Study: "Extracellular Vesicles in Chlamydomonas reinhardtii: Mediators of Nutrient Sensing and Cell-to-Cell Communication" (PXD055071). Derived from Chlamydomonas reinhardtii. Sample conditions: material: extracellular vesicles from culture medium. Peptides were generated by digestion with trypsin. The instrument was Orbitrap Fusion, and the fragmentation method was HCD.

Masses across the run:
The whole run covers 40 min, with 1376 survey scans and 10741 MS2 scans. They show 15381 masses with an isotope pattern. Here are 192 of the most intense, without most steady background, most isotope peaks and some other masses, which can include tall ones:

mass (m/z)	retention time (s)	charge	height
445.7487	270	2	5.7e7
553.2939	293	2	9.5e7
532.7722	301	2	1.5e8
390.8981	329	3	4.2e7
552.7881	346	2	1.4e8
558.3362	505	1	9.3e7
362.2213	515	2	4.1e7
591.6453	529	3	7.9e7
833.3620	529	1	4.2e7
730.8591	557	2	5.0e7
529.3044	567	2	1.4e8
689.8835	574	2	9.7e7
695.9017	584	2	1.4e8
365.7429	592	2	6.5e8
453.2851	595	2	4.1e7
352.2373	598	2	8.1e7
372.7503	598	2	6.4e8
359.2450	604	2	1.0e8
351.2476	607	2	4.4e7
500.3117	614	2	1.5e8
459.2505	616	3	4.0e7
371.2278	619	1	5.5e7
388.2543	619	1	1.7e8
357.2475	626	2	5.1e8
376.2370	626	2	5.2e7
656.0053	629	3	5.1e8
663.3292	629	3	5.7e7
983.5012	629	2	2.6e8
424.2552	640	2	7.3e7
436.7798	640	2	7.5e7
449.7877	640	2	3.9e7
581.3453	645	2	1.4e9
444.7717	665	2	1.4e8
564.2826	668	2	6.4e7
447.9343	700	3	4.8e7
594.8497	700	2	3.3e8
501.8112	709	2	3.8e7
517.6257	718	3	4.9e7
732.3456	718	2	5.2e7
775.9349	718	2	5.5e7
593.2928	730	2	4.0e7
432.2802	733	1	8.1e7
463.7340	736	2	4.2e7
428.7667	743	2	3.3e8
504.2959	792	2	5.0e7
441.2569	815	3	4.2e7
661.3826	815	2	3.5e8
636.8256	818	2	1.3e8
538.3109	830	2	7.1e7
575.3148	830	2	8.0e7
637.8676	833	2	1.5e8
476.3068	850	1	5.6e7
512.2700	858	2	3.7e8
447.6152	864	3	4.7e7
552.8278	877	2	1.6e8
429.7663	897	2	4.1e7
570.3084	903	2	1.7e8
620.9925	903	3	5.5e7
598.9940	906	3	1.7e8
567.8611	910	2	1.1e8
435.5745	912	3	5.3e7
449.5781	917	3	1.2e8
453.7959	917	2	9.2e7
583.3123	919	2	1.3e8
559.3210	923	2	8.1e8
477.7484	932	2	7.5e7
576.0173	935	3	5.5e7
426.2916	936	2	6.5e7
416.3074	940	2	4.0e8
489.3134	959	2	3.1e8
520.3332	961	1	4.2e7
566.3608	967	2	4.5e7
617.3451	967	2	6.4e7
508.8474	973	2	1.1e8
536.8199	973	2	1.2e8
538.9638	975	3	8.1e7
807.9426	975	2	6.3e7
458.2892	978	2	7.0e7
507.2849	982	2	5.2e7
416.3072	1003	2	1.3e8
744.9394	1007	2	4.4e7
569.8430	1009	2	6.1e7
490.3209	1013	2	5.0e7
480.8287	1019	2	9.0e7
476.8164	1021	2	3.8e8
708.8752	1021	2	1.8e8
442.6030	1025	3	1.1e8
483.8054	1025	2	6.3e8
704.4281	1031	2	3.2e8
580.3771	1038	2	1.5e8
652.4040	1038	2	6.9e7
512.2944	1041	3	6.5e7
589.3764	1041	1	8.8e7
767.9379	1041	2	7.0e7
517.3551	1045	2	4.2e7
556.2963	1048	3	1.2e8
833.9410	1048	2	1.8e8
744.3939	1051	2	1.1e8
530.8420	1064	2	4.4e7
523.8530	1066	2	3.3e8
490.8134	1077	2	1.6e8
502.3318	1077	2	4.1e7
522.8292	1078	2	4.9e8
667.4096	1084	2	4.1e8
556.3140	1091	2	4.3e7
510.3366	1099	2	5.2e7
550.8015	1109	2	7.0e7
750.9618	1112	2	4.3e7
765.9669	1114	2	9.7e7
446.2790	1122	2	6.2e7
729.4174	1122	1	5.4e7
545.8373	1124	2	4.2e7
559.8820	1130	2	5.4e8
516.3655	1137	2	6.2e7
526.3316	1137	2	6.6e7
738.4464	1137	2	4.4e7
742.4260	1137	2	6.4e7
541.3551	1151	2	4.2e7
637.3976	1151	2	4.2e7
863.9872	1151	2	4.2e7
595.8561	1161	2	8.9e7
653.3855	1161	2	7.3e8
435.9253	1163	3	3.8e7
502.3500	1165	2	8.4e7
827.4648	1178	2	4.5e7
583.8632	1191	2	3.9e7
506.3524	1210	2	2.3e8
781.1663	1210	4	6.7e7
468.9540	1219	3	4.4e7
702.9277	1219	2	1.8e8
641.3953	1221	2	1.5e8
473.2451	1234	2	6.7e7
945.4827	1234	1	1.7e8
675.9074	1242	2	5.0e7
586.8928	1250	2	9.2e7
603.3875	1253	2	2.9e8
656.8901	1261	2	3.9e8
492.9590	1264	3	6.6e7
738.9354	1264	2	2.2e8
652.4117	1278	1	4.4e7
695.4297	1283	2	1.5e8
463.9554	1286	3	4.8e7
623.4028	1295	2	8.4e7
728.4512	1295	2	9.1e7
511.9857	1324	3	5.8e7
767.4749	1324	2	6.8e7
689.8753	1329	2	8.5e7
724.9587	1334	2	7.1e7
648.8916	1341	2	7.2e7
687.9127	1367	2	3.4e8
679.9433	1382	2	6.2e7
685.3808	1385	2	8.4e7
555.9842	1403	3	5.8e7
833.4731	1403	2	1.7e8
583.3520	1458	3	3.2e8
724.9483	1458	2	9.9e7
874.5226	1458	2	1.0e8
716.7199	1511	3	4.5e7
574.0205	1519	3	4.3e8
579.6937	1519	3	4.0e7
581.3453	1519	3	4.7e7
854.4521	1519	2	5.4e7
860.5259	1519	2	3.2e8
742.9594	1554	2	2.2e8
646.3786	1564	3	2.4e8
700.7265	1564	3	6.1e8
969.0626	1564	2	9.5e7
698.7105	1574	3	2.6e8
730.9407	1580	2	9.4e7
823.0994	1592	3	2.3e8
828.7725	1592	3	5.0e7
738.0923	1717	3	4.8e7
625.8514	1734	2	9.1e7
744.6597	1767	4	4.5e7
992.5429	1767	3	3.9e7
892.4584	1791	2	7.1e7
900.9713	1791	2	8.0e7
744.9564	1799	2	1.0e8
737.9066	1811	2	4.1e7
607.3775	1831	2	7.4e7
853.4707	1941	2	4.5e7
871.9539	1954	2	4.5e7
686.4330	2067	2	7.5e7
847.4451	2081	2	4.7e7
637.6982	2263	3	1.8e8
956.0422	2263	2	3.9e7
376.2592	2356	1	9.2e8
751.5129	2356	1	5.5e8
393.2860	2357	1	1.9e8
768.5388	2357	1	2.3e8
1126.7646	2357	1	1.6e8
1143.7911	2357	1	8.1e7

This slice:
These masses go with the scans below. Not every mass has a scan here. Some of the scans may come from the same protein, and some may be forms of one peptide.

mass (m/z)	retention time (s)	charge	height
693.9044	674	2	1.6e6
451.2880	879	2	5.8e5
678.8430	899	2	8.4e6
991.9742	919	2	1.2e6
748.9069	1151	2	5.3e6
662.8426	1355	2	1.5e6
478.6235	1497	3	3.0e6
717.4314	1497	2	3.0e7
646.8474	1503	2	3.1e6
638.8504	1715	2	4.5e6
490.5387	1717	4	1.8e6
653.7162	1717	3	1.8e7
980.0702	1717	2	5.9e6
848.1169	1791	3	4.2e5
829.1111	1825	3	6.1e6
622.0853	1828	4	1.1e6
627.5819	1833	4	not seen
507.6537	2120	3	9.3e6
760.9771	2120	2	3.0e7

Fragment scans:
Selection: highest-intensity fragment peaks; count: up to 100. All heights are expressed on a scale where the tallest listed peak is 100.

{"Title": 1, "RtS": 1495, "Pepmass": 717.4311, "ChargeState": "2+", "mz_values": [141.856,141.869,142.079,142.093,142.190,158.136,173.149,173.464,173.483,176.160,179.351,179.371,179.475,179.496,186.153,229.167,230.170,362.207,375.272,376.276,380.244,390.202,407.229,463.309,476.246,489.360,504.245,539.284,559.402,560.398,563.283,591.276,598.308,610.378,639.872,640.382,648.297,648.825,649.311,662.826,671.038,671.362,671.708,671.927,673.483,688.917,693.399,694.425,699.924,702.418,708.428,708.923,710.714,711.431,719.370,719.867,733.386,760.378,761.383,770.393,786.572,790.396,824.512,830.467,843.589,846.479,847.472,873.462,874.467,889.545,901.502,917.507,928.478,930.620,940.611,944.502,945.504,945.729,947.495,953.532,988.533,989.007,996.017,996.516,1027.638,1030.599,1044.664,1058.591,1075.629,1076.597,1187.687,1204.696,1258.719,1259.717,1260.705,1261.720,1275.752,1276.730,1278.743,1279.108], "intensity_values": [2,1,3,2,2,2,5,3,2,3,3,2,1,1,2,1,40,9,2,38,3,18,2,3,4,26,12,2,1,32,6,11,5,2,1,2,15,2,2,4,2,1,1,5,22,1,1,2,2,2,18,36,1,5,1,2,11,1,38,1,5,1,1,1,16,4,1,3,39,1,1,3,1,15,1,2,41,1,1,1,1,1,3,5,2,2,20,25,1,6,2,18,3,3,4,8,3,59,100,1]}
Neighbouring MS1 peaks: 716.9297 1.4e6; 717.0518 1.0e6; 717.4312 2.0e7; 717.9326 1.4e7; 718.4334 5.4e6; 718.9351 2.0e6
Rank 1: (tmt)-C(cam)NSGLLALK(tmt) (99%)
Matched peaks: 376.28 [y1] | 489.36 [y2] | 560.40 [y3] | 673.48 [y4] | 786.57 [y5] | 843.59 [y6] | 930.62 [y7] | 1044.66 [y8] | 390.20 [b1] | 504.25 [b2] | 591.28 [b3] | 648.30 [b4] | 761.38 [b5] | 874.47 [b6] | 945.50 [b7] | 1058.59 [b8] | 1027.64 [y8-NH3] | 928.48 [b7-NH3] | 362.21 [a1] | 476.25 [a2] | 563.28 [a3] | 733.39 [a5] | 917.51 [a7] | 1030.60 [a8] | 708.43 [precursor-H2O²⁺] | 708.92 [precursor-NH3²⁺] | 230.17 [cleaved tag]

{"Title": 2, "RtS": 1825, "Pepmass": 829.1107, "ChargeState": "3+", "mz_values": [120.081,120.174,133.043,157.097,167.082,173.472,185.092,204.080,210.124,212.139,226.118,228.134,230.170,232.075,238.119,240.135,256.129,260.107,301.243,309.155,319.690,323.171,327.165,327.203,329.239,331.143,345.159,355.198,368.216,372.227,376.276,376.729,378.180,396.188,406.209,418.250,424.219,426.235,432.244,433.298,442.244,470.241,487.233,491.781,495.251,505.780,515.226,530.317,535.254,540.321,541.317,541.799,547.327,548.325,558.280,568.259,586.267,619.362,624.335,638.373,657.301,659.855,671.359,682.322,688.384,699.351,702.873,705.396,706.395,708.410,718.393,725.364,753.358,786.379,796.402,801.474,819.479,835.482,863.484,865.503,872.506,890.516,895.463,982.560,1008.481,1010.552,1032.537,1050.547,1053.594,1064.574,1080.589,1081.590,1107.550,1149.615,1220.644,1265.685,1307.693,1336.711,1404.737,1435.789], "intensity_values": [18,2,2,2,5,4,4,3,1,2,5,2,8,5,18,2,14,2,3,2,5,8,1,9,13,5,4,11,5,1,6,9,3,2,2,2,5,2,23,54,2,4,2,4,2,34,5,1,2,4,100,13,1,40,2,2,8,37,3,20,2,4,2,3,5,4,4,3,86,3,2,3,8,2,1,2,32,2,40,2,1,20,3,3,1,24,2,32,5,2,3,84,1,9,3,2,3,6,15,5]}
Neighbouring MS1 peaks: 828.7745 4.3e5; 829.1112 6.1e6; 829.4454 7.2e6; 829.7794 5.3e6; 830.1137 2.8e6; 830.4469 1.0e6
Rank 1: (tmt)-VPDPPQFAPSAVC(cam)AISADGK(tmt) (99%)
Matched peaks: 376.28 [y1] | 433.30 [y2] | 548.33 [y3] | 619.36 [y4] | 706.40 [y5] | 819.48 [y6] | 890.52 [y7] | 1050.55 [y8] | 1149.62 [y9] | 1220.64 [y10] | 1307.69 [y11] | 1404.74 [y12] | 702.87 [y12²⁺] | 329.24 [b1] | 541.32 [b3] | 638.37 [b4] | 863.48 [b6] | 1010.55 [b7] | 1081.59 [b8] | 1265.69 [b10] | 1336.71 [b11] | 1435.79 [b12] | 530.32 [y3-H2O] | 688.38 [y5-H2O] | 801.47 [y6-H2O] | 872.51 [y7-H2O] | 1032.54 [y8-H2O] | 301.24 [a1] | 982.56 [a7] | 1053.59 [a8] | 157.10 [int(PS-CO)] | 167.08 [int(PS-H2O)] | 185.09 [int(PS)] | 204.08 [int(C(cam)A-CO)] | 226.12 [int(PQ)] | 232.08 [int(C(cam)A)] | 238.12 [int(APS-H2O)] | 256.13 [int(APS)] | 260.11 [int(VC(cam))] | 323.17 [int(PPQ)] | 327.17 [int(APSA)] | 331.14 [int(AVC(cam))] | 345.16 [int(C(cam)AI)] | 355.20 [int(PSAV)] | 470.24 [int(PPQF)] | 515.23 [int(PSAVC(cam))] | 535.25 [int(PDPPQ)] | 586.27 [int(PSAVC(cam)A)] | 682.32 [int(PDPPQF)] | 120.08 [immonium F] | 133.04 [immonium C(cam)] | 230.17 [cleaved tag]

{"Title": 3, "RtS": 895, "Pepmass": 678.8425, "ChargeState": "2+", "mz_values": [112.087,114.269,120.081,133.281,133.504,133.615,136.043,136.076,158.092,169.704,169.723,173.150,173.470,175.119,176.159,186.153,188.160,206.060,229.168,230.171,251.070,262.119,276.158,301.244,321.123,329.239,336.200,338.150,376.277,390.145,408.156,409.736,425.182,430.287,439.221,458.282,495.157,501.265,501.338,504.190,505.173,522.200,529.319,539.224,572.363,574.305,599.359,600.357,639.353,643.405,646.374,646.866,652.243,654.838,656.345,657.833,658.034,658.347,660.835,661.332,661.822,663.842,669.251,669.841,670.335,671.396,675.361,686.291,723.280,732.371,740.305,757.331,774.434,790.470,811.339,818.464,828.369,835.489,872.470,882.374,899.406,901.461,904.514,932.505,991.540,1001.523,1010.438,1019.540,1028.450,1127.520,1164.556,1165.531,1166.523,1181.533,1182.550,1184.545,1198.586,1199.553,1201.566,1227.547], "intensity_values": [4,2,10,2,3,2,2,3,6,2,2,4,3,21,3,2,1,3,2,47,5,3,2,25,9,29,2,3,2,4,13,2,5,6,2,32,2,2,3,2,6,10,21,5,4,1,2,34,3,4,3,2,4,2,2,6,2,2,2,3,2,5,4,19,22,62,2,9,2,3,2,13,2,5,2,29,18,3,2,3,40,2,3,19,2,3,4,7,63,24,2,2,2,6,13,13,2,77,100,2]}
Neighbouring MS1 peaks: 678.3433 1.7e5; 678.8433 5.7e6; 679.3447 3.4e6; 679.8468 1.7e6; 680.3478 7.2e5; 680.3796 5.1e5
Rank 1: (tmt)-VEAAAFNSM(diox)R (90%)
Matched peaks: 175.12 [y1] | 338.15 [y2] | 425.18 [y3] | 539.22 [y4] | 686.29 [y5] | 757.33 [y6] | 828.37 [y7] | 899.41 [y8] | 1028.45 [y9] | 329.24 [b1] | 458.28 [b2] | 529.32 [b3] | 600.36 [b4] | 671.40 [b5] | 818.46 [b6] | 932.51 [b7] | 1019.54 [b8] | 158.09 [y1-NH3] | 321.12 [y2-NH3] | 408.16 [y3-NH3] | 522.20 [y4-NH3] | 740.31 [y6-NH3] | 811.34 [y7-NH3] | 882.37 [y8-NH3] | 1010.44 [y9-H2O] | 1001.52 [b8-H2O] | 1164.56 [b9-H2O] | 1165.53 [b9-NH3] | 301.24 [a1] | 430.29 [a2] | 572.36 [a4] | 790.47 [a6] | 904.51 [a7] | 991.54 [a8] | 669.84 [precursor-H2O²⁺] | 670.34 [precursor-NH3²⁺] | 251.07 [int(SM(diox))] | 262.12 [int(FN)] | 112.09 [immonium R-NH3] | 120.08 [immonium F] | 230.17 [cleaved tag]

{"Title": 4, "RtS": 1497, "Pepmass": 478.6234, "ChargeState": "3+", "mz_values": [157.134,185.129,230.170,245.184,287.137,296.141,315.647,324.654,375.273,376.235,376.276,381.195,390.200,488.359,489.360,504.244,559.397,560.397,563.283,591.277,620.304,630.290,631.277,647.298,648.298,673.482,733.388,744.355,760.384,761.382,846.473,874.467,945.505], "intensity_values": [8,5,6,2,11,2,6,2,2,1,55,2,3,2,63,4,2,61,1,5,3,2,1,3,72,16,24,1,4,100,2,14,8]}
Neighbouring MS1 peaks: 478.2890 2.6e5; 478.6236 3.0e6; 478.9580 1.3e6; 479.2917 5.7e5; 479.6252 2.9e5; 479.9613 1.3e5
The same neutral mass as scan 1, at another charge and at about the same time. Recurring here: scan 1's b4, b5, b6, b7, y1, y2, y3 and y4.
Rank 1: (tmt)-C(cam)NSGLLALK(tmt) (99%)
Matched peaks: 376.28 [y1] | 489.36 [y2] | 245.18 [y2²⁺] | 560.40 [y3] | 673.48 [y4] | 390.20 [b1] | 504.24 [b2] | 591.28 [b3] | 648.30 [b4] | 761.38 [b5] | 874.47 [b6] | 945.51 [b7] | 630.29 [b4-H2O] | 631.28 [b4-NH3] | 744.36 [b5-NH3] | 563.28 [a3] | 620.30 [a4] | 733.39 [a5] | 846.47 [a6] | 157.13 [int(LA-CO)] | 185.13 [int(LA)] | 230.17 [cleaved tag]

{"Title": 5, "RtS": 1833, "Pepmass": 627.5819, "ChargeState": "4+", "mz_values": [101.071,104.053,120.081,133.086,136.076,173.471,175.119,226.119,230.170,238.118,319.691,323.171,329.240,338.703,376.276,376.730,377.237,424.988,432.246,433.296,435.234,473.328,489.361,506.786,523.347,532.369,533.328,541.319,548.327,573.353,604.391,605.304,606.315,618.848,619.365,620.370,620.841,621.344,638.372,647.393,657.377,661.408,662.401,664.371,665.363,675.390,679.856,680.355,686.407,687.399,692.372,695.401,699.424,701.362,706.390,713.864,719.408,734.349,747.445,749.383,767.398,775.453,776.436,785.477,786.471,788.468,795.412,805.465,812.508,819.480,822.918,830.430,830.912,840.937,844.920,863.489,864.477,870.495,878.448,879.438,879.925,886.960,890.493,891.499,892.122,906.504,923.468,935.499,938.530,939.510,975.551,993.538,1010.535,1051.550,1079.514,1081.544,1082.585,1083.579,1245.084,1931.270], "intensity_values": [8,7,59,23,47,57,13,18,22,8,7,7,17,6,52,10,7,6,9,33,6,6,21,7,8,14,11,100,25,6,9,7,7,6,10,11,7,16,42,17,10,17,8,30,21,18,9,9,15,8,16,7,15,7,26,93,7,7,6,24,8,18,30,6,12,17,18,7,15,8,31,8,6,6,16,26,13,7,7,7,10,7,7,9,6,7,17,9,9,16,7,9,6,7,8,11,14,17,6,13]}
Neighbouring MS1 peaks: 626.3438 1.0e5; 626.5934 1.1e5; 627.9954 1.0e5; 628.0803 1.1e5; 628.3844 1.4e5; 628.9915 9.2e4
Rank 1: none found

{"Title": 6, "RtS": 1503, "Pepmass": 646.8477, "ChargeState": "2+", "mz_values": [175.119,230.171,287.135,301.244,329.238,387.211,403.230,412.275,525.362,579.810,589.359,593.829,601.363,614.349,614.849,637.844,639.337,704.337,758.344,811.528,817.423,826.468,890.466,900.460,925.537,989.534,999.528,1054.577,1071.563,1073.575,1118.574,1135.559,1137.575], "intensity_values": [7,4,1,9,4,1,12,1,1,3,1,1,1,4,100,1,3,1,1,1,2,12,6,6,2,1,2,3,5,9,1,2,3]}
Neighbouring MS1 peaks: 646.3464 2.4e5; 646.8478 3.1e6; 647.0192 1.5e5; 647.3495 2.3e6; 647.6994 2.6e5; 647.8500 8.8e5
Rank 1: (tmt)-VM(ox)LWDVER (99%)
Matched peaks: 175.12 [y1] | 403.23 [y3] | 704.34 [y5] | 817.42 [y6] | 329.24 [b1] | 589.36 [b3] | 890.47 [b5] | 989.53 [b6] | 1118.57 [b7] | 287.14 [y2-NH3] | 900.46 [y7-CH4SO] | 412.28 [b2-CH4SO] | 525.36 [b3-CH4SO] | 826.47 [b5-CH4SO] | 925.54 [b6-CH4SO] | 1054.58 [b7-CH4SO] | 301.24 [a1] | 614.85 [precursor-CH4SO²⁺] | 637.84 [precursor-H2O²⁺] | 230.17 [cleaved tag]

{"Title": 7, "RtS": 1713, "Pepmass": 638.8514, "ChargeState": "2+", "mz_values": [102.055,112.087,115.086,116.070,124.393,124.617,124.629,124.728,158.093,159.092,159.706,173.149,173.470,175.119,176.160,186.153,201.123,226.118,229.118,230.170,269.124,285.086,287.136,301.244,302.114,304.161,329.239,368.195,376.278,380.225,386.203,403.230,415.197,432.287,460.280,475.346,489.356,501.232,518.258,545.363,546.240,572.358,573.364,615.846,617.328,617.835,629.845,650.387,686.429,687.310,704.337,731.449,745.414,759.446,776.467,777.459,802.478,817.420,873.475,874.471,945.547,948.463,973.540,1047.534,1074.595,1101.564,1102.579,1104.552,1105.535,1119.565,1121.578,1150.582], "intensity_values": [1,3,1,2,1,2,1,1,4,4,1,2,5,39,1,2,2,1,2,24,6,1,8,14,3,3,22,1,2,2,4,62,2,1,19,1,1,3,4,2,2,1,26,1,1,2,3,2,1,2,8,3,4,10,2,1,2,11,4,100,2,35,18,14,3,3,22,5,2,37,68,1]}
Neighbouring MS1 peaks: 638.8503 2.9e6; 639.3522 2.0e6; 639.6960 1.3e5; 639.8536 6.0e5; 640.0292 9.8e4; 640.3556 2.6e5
Compared with scan 6, the neutral mass is about 15.99 Da lighter. Recurring here: that scan's b1, y1, y3, y5 and y6. Shifted by that mass: that scan's b3 to 573.36, b5 to 874.47, b6 to 973.54, b7 to 1102.58.
Rank 1: (tmt)-VMLWDVER (99%)
Matched peaks: 175.12 [y1] | 304.16 [y2] | 403.23 [y3] | 518.26 [y4] | 704.34 [y5] | 817.42 [y6] | 948.46 [y7] | 329.24 [b1] | 460.28 [b2] | 573.36 [b3] | 759.45 [b4] | 874.47 [b5] | 973.54 [b6] | 1102.58 [b7] | 158.09 [y1-NH3] | 287.14 [y2-NH3] | 386.20 [y3-NH3] | 501.23 [y4-NH3] | 687.31 [y5-NH3] | 301.24 [a1] | 432.29 [a2] | 545.36 [a3] | 731.45 [a4] | 945.55 [a6] | 629.85 [precursor-H2O²⁺] | 201.12 [int(VE-CO)] | 229.12 [int(VE)] | 302.11 [int(WD)] | 415.20 [int(LWD)] | 546.24 [int(MLWD)] | 102.06 [immonium E] | 112.09 [immonium R-NH3] | 159.09 [immonium W] | 230.17 [cleaved tag]

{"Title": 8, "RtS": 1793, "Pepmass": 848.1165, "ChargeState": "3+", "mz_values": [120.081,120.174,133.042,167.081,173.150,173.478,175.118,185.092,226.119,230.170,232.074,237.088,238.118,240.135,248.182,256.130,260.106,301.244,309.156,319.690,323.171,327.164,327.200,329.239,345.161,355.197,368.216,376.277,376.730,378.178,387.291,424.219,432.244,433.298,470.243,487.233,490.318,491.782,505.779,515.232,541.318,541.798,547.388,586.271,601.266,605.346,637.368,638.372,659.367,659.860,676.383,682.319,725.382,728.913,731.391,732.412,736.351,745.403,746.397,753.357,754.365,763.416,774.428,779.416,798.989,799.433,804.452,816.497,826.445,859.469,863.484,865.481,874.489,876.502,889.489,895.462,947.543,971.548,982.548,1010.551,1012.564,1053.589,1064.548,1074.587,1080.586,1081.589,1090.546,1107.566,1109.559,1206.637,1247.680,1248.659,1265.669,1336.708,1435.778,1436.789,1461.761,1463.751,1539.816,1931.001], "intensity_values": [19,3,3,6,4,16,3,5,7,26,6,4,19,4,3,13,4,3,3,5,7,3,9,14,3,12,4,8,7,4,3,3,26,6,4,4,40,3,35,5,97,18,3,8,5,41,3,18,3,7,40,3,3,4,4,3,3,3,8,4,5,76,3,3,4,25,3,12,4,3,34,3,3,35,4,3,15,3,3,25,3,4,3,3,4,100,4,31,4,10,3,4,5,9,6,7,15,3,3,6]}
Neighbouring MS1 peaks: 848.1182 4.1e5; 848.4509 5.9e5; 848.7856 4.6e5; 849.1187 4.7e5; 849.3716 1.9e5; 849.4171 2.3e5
Rank 1: (tmt)-VPDPPQFAPSAVC(cam)AISAD(cam)GK(tmt) (40%)
Matched peaks: 376.28 [y1] | 433.30 [y2] | 605.35 [y3] | 676.38 [y4] | 763.42 [y5] | 876.50 [y6] | 947.54 [y7] | 1107.57 [y8] | 1206.64 [y9] | 1461.76 [y12] | 329.24 [b1] | 541.32 [b3] | 638.37 [b4] | 863.48 [b6] | 1010.55 [b7] | 1081.59 [b8] | 1265.67 [b10] | 1336.71 [b11] | 1435.78 [b12] | 745.40 [y5-H2O] | 859.47 [y6-NH3] | 1090.55 [y8-NH3] | 895.46 [y15-H2O²⁺] | 1248.66 [b10-NH3] | 301.24 [a1] | 1053.59 [a8] | 167.08 [int(PS-H2O)] | 185.09 [int(PS)] | 226.12 [int(PQ)] | 232.07 [int(C(cam)A)] | 238.12 [int(APS-H2O)] | 256.13 [int(APS)] | 260.11 [int(VC(cam))] | 323.17 [int(PPQ)] | 327.16 [int(APSA)] | 345.16 [int(C(cam)AI)] | 355.20 [int(PSAV)] | 470.24 [int(PPQF)] | 515.23 [int(PSAVC(cam))] | 682.32 [int(PDPPQF)] | 120.08 [immonium F] | 133.04 [immonium C(cam)] | 230.17 [cleaved tag] | 1436.79 [b12+i]

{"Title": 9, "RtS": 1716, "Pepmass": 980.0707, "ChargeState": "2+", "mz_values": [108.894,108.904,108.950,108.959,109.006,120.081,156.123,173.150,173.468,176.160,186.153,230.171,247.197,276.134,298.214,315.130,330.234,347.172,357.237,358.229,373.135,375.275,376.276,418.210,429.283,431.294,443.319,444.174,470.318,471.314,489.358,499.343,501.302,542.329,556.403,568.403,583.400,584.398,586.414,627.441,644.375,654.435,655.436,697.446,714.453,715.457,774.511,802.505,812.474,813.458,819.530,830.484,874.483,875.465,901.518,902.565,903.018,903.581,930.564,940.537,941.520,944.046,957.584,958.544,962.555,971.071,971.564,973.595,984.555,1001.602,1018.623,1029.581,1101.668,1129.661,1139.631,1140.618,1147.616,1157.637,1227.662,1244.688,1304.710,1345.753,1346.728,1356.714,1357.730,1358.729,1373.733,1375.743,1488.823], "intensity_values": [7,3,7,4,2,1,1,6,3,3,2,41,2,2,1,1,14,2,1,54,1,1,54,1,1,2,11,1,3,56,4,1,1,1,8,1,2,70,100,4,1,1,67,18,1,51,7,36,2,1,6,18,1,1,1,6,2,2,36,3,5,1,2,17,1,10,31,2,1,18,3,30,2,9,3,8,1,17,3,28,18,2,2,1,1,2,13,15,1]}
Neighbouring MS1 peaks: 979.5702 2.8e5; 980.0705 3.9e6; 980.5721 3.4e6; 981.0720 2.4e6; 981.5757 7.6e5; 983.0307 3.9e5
Rank 1: (tmt)-QLLAFQAQDEPIK(tmt) (99%)
Matched peaks: 376.28 [y1] | 489.36 [y2] | 586.41 [y3] | 715.46 [y4] | 830.48 [y5] | 958.54 [y6] | 1029.58 [y7] | 1157.64 [y8] | 1304.71 [y9] | 1375.74 [y10] | 1488.82 [y11] | 358.23 [b1] | 471.31 [b2] | 584.40 [b3] | 655.44 [b4] | 802.51 [b5] | 930.56 [b6] | 1001.60 [b7] | 1129.66 [b8] | 1244.69 [b9] | 1373.73 [b10] | 568.40 [y3-H2O] | 697.45 [y4-H2O] | 812.47 [y5-H2O] | 813.46 [y5-NH3] | 940.54 [y6-H2O] | 941.52 [y6-NH3] | 1139.63 [y8-H2O] | 1140.62 [y8-NH3] | 1357.73 [y10-H2O] | 1358.73 [y10-NH3] | 1227.66 [b9-NH3] | 1356.71 [b10-NH3] | 330.23 [a1] | 443.32 [a2] | 556.40 [a3] | 627.44 [a4] | 774.51 [a5] | 902.57 [a6] | 1101.67 [a8] | 971.07 [precursor-H2O²⁺] | 971.56 [precursor-NH3²⁺] | 276.13 [int(FQ)] | 298.21 [int(LLA)] | 315.13 [int(AQD)] | 347.17 [int(AFQ)] | 373.14 [int(QDE)] | 418.21 [int(AFQA)] | 444.17 [int(AQDE)] | 120.08 [immonium F] | 230.17 [cleaved tag]

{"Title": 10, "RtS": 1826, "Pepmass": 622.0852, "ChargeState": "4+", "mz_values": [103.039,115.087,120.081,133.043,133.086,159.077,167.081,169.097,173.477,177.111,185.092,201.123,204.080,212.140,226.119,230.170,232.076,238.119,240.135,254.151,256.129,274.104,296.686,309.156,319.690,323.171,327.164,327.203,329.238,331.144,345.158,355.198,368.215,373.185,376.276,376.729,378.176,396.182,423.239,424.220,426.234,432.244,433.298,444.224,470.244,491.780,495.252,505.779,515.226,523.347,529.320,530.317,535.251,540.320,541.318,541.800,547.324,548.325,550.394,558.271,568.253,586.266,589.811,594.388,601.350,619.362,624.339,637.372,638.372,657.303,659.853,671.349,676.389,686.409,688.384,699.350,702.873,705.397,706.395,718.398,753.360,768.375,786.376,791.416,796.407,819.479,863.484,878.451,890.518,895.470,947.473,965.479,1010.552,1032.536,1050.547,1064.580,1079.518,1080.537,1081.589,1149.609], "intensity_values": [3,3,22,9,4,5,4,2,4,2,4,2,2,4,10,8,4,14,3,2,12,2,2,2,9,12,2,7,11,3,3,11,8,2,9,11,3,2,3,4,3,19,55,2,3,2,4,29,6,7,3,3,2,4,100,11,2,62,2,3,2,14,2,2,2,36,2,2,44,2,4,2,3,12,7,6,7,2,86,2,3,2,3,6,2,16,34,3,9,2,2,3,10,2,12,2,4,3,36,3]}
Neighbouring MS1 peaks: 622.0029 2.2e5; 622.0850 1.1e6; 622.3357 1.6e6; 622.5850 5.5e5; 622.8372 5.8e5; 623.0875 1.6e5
Same neutral mass as scan 2, at another charge and at about the same time. The peaks in common include that scan's y3, y4, y5, y6, y7, y8, y9 and y12²⁺.
Rank 1: (tmt)-VPDPPQFAPSAVC(cam)AISADGK(tmt) (99%)
Matched peaks: 376.28 [y1] | 433.30 [y2] | 548.33 [y3] | 619.36 [y4] | 706.40 [y5] | 819.48 [y6] | 890.52 [y7] | 1050.55 [y8] | 1149.61 [y9] | 702.87 [y12²⁺] | 329.24 [b1] | 541.32 [b3] | 638.37 [b4] | 863.48 [b6] | 1010.55 [b7] | 1081.59 [b8] | 530.32 [y3-H2O] | 601.35 [y4-H2O] | 688.38 [y5-H2O] | 1032.54 [y8-H2O] | 159.08 [int(SA)] | 167.08 [int(PS-H2O)] | 169.10 [int(AP)] | 185.09 [int(PS)] | 201.12 [int(IS)] | 204.08 [int(C(cam)A-CO)] | 226.12 [int(PQ)] | 232.08 [int(C(cam)A)] | 238.12 [int(APS-H2O)] | 256.13 [int(APS)] | 274.10 [int(SAD)] | 323.17 [int(PPQ)] | 327.16 [int(APSA)] | 331.14 [int(AVC(cam))] | 345.16 [int(C(cam)AI)] | 355.20 [int(PSAV)] | 373.19 [int(PQF)] | 444.22 [int(PQFA)] | 470.24 [int(PPQF)] | 515.23 [int(PSAVC(cam))] | 535.25 [int(PDPPQ)] | 586.27 [int(PSAVC(cam)A)] | 120.08 [immonium F] | 133.04 [immonium C(cam)] | 230.17 [cleaved tag]

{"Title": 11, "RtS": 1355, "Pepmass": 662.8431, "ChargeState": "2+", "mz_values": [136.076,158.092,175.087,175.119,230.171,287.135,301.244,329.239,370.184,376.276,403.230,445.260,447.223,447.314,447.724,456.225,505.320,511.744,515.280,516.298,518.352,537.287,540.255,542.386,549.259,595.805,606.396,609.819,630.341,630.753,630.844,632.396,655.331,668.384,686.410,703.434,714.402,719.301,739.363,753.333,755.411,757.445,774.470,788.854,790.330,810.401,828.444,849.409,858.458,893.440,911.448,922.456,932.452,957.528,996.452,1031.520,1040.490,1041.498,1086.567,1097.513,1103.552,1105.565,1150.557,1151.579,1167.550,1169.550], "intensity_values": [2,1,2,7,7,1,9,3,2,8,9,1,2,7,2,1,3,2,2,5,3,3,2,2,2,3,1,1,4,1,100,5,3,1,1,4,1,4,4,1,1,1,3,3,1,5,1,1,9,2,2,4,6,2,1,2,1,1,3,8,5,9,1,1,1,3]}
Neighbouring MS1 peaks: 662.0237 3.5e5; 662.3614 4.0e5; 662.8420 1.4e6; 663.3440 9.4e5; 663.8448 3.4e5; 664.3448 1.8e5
Rank 1: (tmt)-VM(ox)LW(diox)DVER (40%)
Matched peaks: 175.12 [y1] | 403.23 [y3] | 849.41 [y6] | 996.45 [y7] | 329.24 [b1] | 922.46 [b5] | 1150.56 [b7] | 158.09 [y1-NH3] | 287.14 [y2-NH3] | 719.30 [y5-NH3] | 932.45 [y7-CH4SO] | 858.46 [b5-CH4SO] | 957.53 [b6-CH4SO] | 1086.57 [b7-CH4SO] | 301.24 [a1] | 630.84 [precursor-CH4SO²⁺] | 230.17 [cleaved tag]

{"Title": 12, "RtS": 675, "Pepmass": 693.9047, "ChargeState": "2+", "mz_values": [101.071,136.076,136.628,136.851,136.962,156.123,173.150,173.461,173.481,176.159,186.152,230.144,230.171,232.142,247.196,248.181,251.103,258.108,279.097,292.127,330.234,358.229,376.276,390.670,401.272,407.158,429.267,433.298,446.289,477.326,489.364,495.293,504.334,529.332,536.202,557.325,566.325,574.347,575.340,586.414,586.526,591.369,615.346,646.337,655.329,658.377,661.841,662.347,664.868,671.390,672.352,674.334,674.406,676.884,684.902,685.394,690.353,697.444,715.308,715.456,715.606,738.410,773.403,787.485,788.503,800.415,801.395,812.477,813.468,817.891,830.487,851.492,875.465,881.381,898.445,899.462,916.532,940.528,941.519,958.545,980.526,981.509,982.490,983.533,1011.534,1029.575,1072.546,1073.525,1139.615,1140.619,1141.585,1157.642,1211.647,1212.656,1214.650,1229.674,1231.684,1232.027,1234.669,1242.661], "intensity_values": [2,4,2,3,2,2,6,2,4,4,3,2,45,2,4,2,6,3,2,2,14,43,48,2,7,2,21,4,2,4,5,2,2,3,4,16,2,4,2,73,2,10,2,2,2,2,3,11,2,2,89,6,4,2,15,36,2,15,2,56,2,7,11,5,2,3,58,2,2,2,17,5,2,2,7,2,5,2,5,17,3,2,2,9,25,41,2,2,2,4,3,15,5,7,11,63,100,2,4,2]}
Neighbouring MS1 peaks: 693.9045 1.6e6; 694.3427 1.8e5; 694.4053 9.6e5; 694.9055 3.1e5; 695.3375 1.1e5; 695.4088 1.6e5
Relative to scan 9, the neutral mass is about 572.33 Da lighter. Shared peaks include that scan's b1, y1, y2, y3, y4, y5, y6 and y7. Moved by the same mass: that scan's b7 to 429.27 (b2 here), b8 to 557.33 (b3 here), b9 to 672.35 (b4 here), b10 to 801.40 (b5 here).
Rank 1: (tmt)-QAQDEPIK(tmt) (99%)
Matched peaks: 376.28 [y1] | 489.36 [y2] | 586.41 [y3] | 715.46 [y4] | 830.49 [y5] | 958.55 [y6] | 1029.58 [y7] | 358.23 [b1] | 429.27 [b2] | 557.33 [b3] | 672.35 [b4] | 801.40 [b5] | 898.45 [b6] | 1011.53 [b7] | 697.44 [y4-H2O] | 812.48 [y5-H2O] | 940.53 [y6-H2O] | 941.52 [y6-NH3] | 655.33 [b4-NH3] | 330.23 [a1] | 401.27 [a2] | 529.33 [a3] | 773.40 [a5] | 983.53 [a7] | 684.90 [precursor-H2O²⁺] | 685.39 [precursor-NH3²⁺] | 101.07 [immonium Q] | 230.17 [cleaved tag]

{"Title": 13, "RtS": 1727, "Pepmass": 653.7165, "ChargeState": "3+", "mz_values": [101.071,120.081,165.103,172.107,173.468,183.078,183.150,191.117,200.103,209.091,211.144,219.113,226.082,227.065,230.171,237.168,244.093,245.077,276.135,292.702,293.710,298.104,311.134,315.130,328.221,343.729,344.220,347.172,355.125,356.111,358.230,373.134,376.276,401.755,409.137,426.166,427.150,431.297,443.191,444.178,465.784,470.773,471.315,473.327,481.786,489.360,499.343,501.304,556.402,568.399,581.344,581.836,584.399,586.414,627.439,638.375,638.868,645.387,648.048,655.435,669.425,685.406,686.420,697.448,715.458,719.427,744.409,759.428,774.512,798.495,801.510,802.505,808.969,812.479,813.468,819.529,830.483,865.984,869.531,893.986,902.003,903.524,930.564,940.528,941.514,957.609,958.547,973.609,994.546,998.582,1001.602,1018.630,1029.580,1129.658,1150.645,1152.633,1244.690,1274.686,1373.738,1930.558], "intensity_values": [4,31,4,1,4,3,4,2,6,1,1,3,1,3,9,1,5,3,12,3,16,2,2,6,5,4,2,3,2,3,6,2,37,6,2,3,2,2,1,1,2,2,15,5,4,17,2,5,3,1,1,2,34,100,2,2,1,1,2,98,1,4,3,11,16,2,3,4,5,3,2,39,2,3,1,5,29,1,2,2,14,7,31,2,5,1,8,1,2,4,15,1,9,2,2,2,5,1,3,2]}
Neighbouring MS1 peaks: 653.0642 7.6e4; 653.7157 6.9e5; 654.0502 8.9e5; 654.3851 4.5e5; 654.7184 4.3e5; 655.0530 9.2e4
Same neutral mass as scan 9, at another charge and at about the same time. Recurring here: scan 9's b10, y1, y2, y3, y4, y5, y6 and y7.
Rank 1: (tmt)-QLLAFQAQDEPIK(tmt) (99%)
Matched peaks: 376.28 [y1] | 489.36 [y2] | 586.41 [y3] | 293.71 [y3²⁺] | 715.46 [y4] | 830.48 [y5] | 958.55 [y6] | 1029.58 [y7] | 358.23 [b1] | 471.32 [b2] | 584.40 [b3] | 655.44 [b4] | 802.51 [b5] | 930.56 [b6] | 1001.60 [b7] | 1129.66 [b8] | 1244.69 [b9] | 1373.74 [b10] | 697.45 [y4-H2O] | 812.48 [y5-H2O] | 940.53 [y6-H2O] | 941.51 [y6-NH3] | 470.77 [y6-H2O²⁺] | 556.40 [a3] | 627.44 [a4] | 774.51 [a5] | 973.61 [a7] | 648.05 [precursor-NH3³⁺] | 172.11 [int(QA-CO)] | 183.15 [int(PI-CO)] | 191.12 [int(AF-CO)] | 200.10 [int(QA)] | 211.14 [int(PI)] | 219.11 [int(AF)] | 227.07 [int(DE-H2O)] | 244.09 [int(QD)] | 245.08 [int(DE)] | 276.14 [int(FQ)] | 315.13 [int(AQD)] | 347.17 [int(AFQ)] | 355.13 [int(QDE-H2O)] | 373.13 [int(QDE)] | 443.19 [int(QAQD)] | 101.07 [immonium Q] | 120.08 [immonium F] | 230.17 [cleaved tag]

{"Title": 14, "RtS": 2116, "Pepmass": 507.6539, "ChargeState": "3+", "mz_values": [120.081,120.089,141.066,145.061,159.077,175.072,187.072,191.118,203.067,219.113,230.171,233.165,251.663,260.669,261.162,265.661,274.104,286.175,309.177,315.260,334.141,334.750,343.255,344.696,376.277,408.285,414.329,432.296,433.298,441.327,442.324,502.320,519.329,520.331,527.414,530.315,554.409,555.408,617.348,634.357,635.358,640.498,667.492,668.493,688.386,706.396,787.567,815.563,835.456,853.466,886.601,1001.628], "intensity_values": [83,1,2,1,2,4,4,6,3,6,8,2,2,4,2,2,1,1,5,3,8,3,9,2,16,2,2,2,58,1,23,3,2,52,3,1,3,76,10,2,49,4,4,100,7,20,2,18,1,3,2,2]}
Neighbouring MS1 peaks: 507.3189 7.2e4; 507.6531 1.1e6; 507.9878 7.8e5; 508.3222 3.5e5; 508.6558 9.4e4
Rank 1: (tmt)-IVLLFADSGK(tmt) (99%)
Matched peaks: 376.28 [y1] | 433.30 [y2] | 520.33 [y3] | 260.67 [y3²⁺] | 635.36 [y4] | 706.40 [y5] | 853.47 [y6] | 343.26 [b1] | 442.32 [b2] | 555.41 [b3] | 668.49 [b4] | 815.56 [b5] | 886.60 [b6] | 1001.63 [b7] | 502.32 [y3-H2O] | 251.66 [y3-H2O²⁺] | 617.35 [y4-H2O] | 309.18 [y4-H2O²⁺] | 688.39 [y5-H2O] | 344.70 [y5-H2O²⁺] | 835.46 [y6-H2O] | 315.26 [a1] | 414.33 [a2] | 527.41 [a3] | 640.50 [a4] | 787.57 [a5] | 145.06 [int(SG)] | 159.08 [int(AD-CO)] | 175.07 [int(DS-CO)] | 187.07 [int(AD)] | 191.12 [int(FA-CO)] | 203.07 [int(DS)] | 219.11 [int(FA)] | 233.17 [int(LF-CO)] | 261.16 [int(LF)] | 274.10 [int(ADS)] | 334.14 [int(FAD)] | 120.08 [immonium F] | 230.17 [cleaved tag]

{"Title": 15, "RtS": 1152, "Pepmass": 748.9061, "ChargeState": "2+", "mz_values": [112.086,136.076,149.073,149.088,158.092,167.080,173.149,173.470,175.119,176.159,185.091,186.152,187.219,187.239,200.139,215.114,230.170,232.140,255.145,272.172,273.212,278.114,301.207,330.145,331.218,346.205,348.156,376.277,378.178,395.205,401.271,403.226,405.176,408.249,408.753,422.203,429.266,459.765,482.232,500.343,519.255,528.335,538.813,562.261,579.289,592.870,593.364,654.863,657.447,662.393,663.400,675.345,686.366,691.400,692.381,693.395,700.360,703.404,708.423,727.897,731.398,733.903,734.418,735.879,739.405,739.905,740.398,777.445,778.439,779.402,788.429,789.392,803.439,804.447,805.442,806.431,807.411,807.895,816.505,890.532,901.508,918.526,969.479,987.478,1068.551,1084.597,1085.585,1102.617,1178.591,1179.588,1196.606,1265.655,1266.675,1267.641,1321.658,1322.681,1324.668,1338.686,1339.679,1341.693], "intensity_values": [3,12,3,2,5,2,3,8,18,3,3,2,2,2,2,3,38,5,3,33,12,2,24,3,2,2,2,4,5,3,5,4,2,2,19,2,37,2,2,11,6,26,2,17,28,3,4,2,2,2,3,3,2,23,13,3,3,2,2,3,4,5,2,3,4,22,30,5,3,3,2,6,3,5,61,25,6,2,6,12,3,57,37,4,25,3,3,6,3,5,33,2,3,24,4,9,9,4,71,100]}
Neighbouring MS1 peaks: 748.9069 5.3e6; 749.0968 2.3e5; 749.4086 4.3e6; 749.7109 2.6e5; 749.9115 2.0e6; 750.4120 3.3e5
Rank 1: (tmt)-AQVYNLPSYGR (99%)
Matched peaks: 175.12 [y1] | 232.14 [y2] | 395.21 [y3] | 482.23 [y4] | 579.29 [y5] | 692.38 [y6] | 969.48 [y8] | 1068.55 [y9] | 1196.61 [y10] | 301.21 [b1] | 429.27 [b2] | 528.34 [b3] | 691.40 [b4] | 805.44 [b5] | 918.53 [b6] | 1102.62 [b8] | 1322.68 [b10] | 158.09 [y1-NH3] | 215.11 [y2-NH3] | 378.18 [y3-NH3] | 562.26 [y5-NH3] | 675.35 [y6-NH3] | 789.39 [y7-NH3] | 1178.59 [y10-H2O] | 1179.59 [y10-NH3] | 901.51 [b6-NH3] | 1084.60 [b8-H2O] | 1085.59 [b8-NH3] | 273.21 [a1] | 401.27 [a2] | 500.34 [a3] | 663.40 [a4] | 777.45 [a5] | 890.53 [a6] | 739.91 [precursor-H2O²⁺] | 740.40 [precursor-NH3²⁺] | 167.08 [int(PS-H2O)] | 185.09 [int(PS)] | 278.11 [int(YN)] | 330.15 [int(PSY-H2O)] | 348.16 [int(PSY)] | 405.18 [int(PSYG)] | 112.09 [immonium R-NH3] | 136.08 [immonium Y] | 230.17 [cleaved tag]

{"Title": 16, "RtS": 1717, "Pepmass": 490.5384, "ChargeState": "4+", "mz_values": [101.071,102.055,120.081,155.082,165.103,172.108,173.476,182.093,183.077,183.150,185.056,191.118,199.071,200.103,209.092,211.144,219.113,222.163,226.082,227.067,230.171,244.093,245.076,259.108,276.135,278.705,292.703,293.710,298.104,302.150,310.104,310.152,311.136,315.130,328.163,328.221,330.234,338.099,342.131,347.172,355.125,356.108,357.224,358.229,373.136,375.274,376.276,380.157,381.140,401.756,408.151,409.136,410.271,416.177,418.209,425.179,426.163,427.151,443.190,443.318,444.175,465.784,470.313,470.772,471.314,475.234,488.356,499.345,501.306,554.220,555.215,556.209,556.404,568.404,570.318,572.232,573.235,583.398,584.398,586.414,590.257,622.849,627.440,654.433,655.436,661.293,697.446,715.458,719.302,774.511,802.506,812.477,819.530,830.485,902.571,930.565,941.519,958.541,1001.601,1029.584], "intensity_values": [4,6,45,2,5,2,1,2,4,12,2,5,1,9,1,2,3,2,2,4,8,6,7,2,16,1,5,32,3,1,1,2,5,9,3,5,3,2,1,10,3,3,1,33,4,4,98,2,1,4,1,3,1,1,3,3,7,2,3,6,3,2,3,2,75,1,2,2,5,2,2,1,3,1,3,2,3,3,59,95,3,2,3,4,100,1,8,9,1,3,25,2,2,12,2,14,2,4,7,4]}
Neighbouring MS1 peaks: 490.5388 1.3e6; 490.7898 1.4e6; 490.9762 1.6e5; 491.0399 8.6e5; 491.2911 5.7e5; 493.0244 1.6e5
Same neutral mass as scan 9, in a different charge state and at about the same time. Recurring here: that scan's b6, b7, y1, y3, y4, y5, y6 and y7.
Rank 1: (tmt)-QLLAFQAQDEPIK(tmt) (99%)
Matched peaks: 376.28 [y1] | 586.41 [y3] | 293.71 [y3²⁺] | 715.46 [y4] | 830.49 [y5] | 958.54 [y6] | 1029.58 [y7] | 358.23 [b1] | 471.31 [b2] | 584.40 [b3] | 655.44 [b4] | 802.51 [b5] | 930.57 [b6] | 1001.60 [b7] | 568.40 [y3-H2O] | 697.45 [y4-H2O] | 812.48 [y5-H2O] | 941.52 [y6-NH3] | 470.77 [y6-H2O²⁺] | 570.32 [y8-H2O²⁺] | 330.23 [a1] | 443.32 [a2] | 556.40 [a3] | 627.44 [a4] | 774.51 [a5] | 902.57 [a6] | 172.11 [int(QA-CO)] | 183.15 [int(PI-CO)] | 191.12 [int(AF-CO)] | 200.10 [int(QA)] | 211.14 [int(PI)] | 219.11 [int(AF)] | 227.07 [int(DE-H2O)] | 244.09 [int(QD)] | 245.08 [int(DE)] | 276.14 [int(FQ)] | 315.13 [int(AQD)] | 328.16 [int(QAQ)] | 342.13 [int(DEP)] | 347.17 [int(AFQ)] | 355.13 [int(QDE-H2O)] | 373.14 [int(QDE)] | 418.21 [int(AFQA)] | 443.19 [int(QAQD)] | 444.18 [int(AQDE)] | 475.23 [int(FQAQ)] | 101.07 [immonium Q] | 102.06 [immonium E] | 120.08 [immonium F] | 230.17 [cleaved tag]

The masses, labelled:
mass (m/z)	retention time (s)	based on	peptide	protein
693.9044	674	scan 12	(tmt)-QAQDEPIK(tmt)	Ion transport domain-containing protein (A0A2K3DA34)
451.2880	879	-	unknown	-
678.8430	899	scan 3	(tmt)-VEAAAFNSM(diox)R	Ion transport domain-containing protein (A0A2K3DA34)
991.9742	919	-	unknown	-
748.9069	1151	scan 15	(tmt)-AQVYNLPSYGR	Ion transport domain-containing protein (A0A2K3DA34)
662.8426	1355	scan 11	(tmt)-VM(ox)LW(diox)DVER (only a guess)	Ion transport domain-containing protein (A0A2K3DA34), if the peptide is right
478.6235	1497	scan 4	(tmt)-C(cam)NSGLLALK(tmt)	Ion transport domain-containing protein (A0A2K3DA34)
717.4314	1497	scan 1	(tmt)-C(cam)NSGLLALK(tmt)	Ion transport domain-containing protein (A0A2K3DA34)
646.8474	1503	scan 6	(tmt)-VM(ox)LWDVER	Ion transport domain-containing protein (A0A2K3DA34)
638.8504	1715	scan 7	(tmt)-VMLWDVER	Ion transport domain-containing protein (A0A2K3DA34)
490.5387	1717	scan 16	(tmt)-QLLAFQAQDEPIK(tmt)	Ion transport domain-containing protein (A0A2K3DA34)
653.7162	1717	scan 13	(tmt)-QLLAFQAQDEPIK(tmt)	Ion transport domain-containing protein (A0A2K3DA34)
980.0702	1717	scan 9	(tmt)-QLLAFQAQDEPIK(tmt)	Ion transport domain-containing protein (A0A2K3DA34)
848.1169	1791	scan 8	(tmt)-VPDPPQFAPSAVC(cam)AISAD(cam)GK(tmt) (only a guess)	Ion transport domain-containing protein (A0A2K3DA34), if the peptide is right
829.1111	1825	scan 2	(tmt)-VPDPPQFAPSAVC(cam)AISADGK(tmt)	Ion transport domain-containing protein (A0A2K3DA34)
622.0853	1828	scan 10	(tmt)-VPDPPQFAPSAVC(cam)AISADGK(tmt)	Ion transport domain-containing protein (A0A2K3DA34)
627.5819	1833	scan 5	unknown	-
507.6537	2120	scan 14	(tmt)-IVLLFADSGK(tmt)	Ion transport domain-containing protein (A0A2K3DA34)
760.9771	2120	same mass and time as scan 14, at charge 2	(tmt)-IVLLFADSGK(tmt)	Ion transport domain-containing protein (A0A2K3DA34)

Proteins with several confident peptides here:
- Scans 1, 2, 3, 4, 6, 7, 9, 10, 12, 13, 14, 15 and 16: 8 peptides of Ion transport domain-containing protein (CHLRE_10g434600v5, A0A2K3DA34). These scans cover residues 40-68, 185-195, 349-361, 423-430, 444-453 and 465-474 of its 1857 residues. Scans 8 and 11 may belong here too.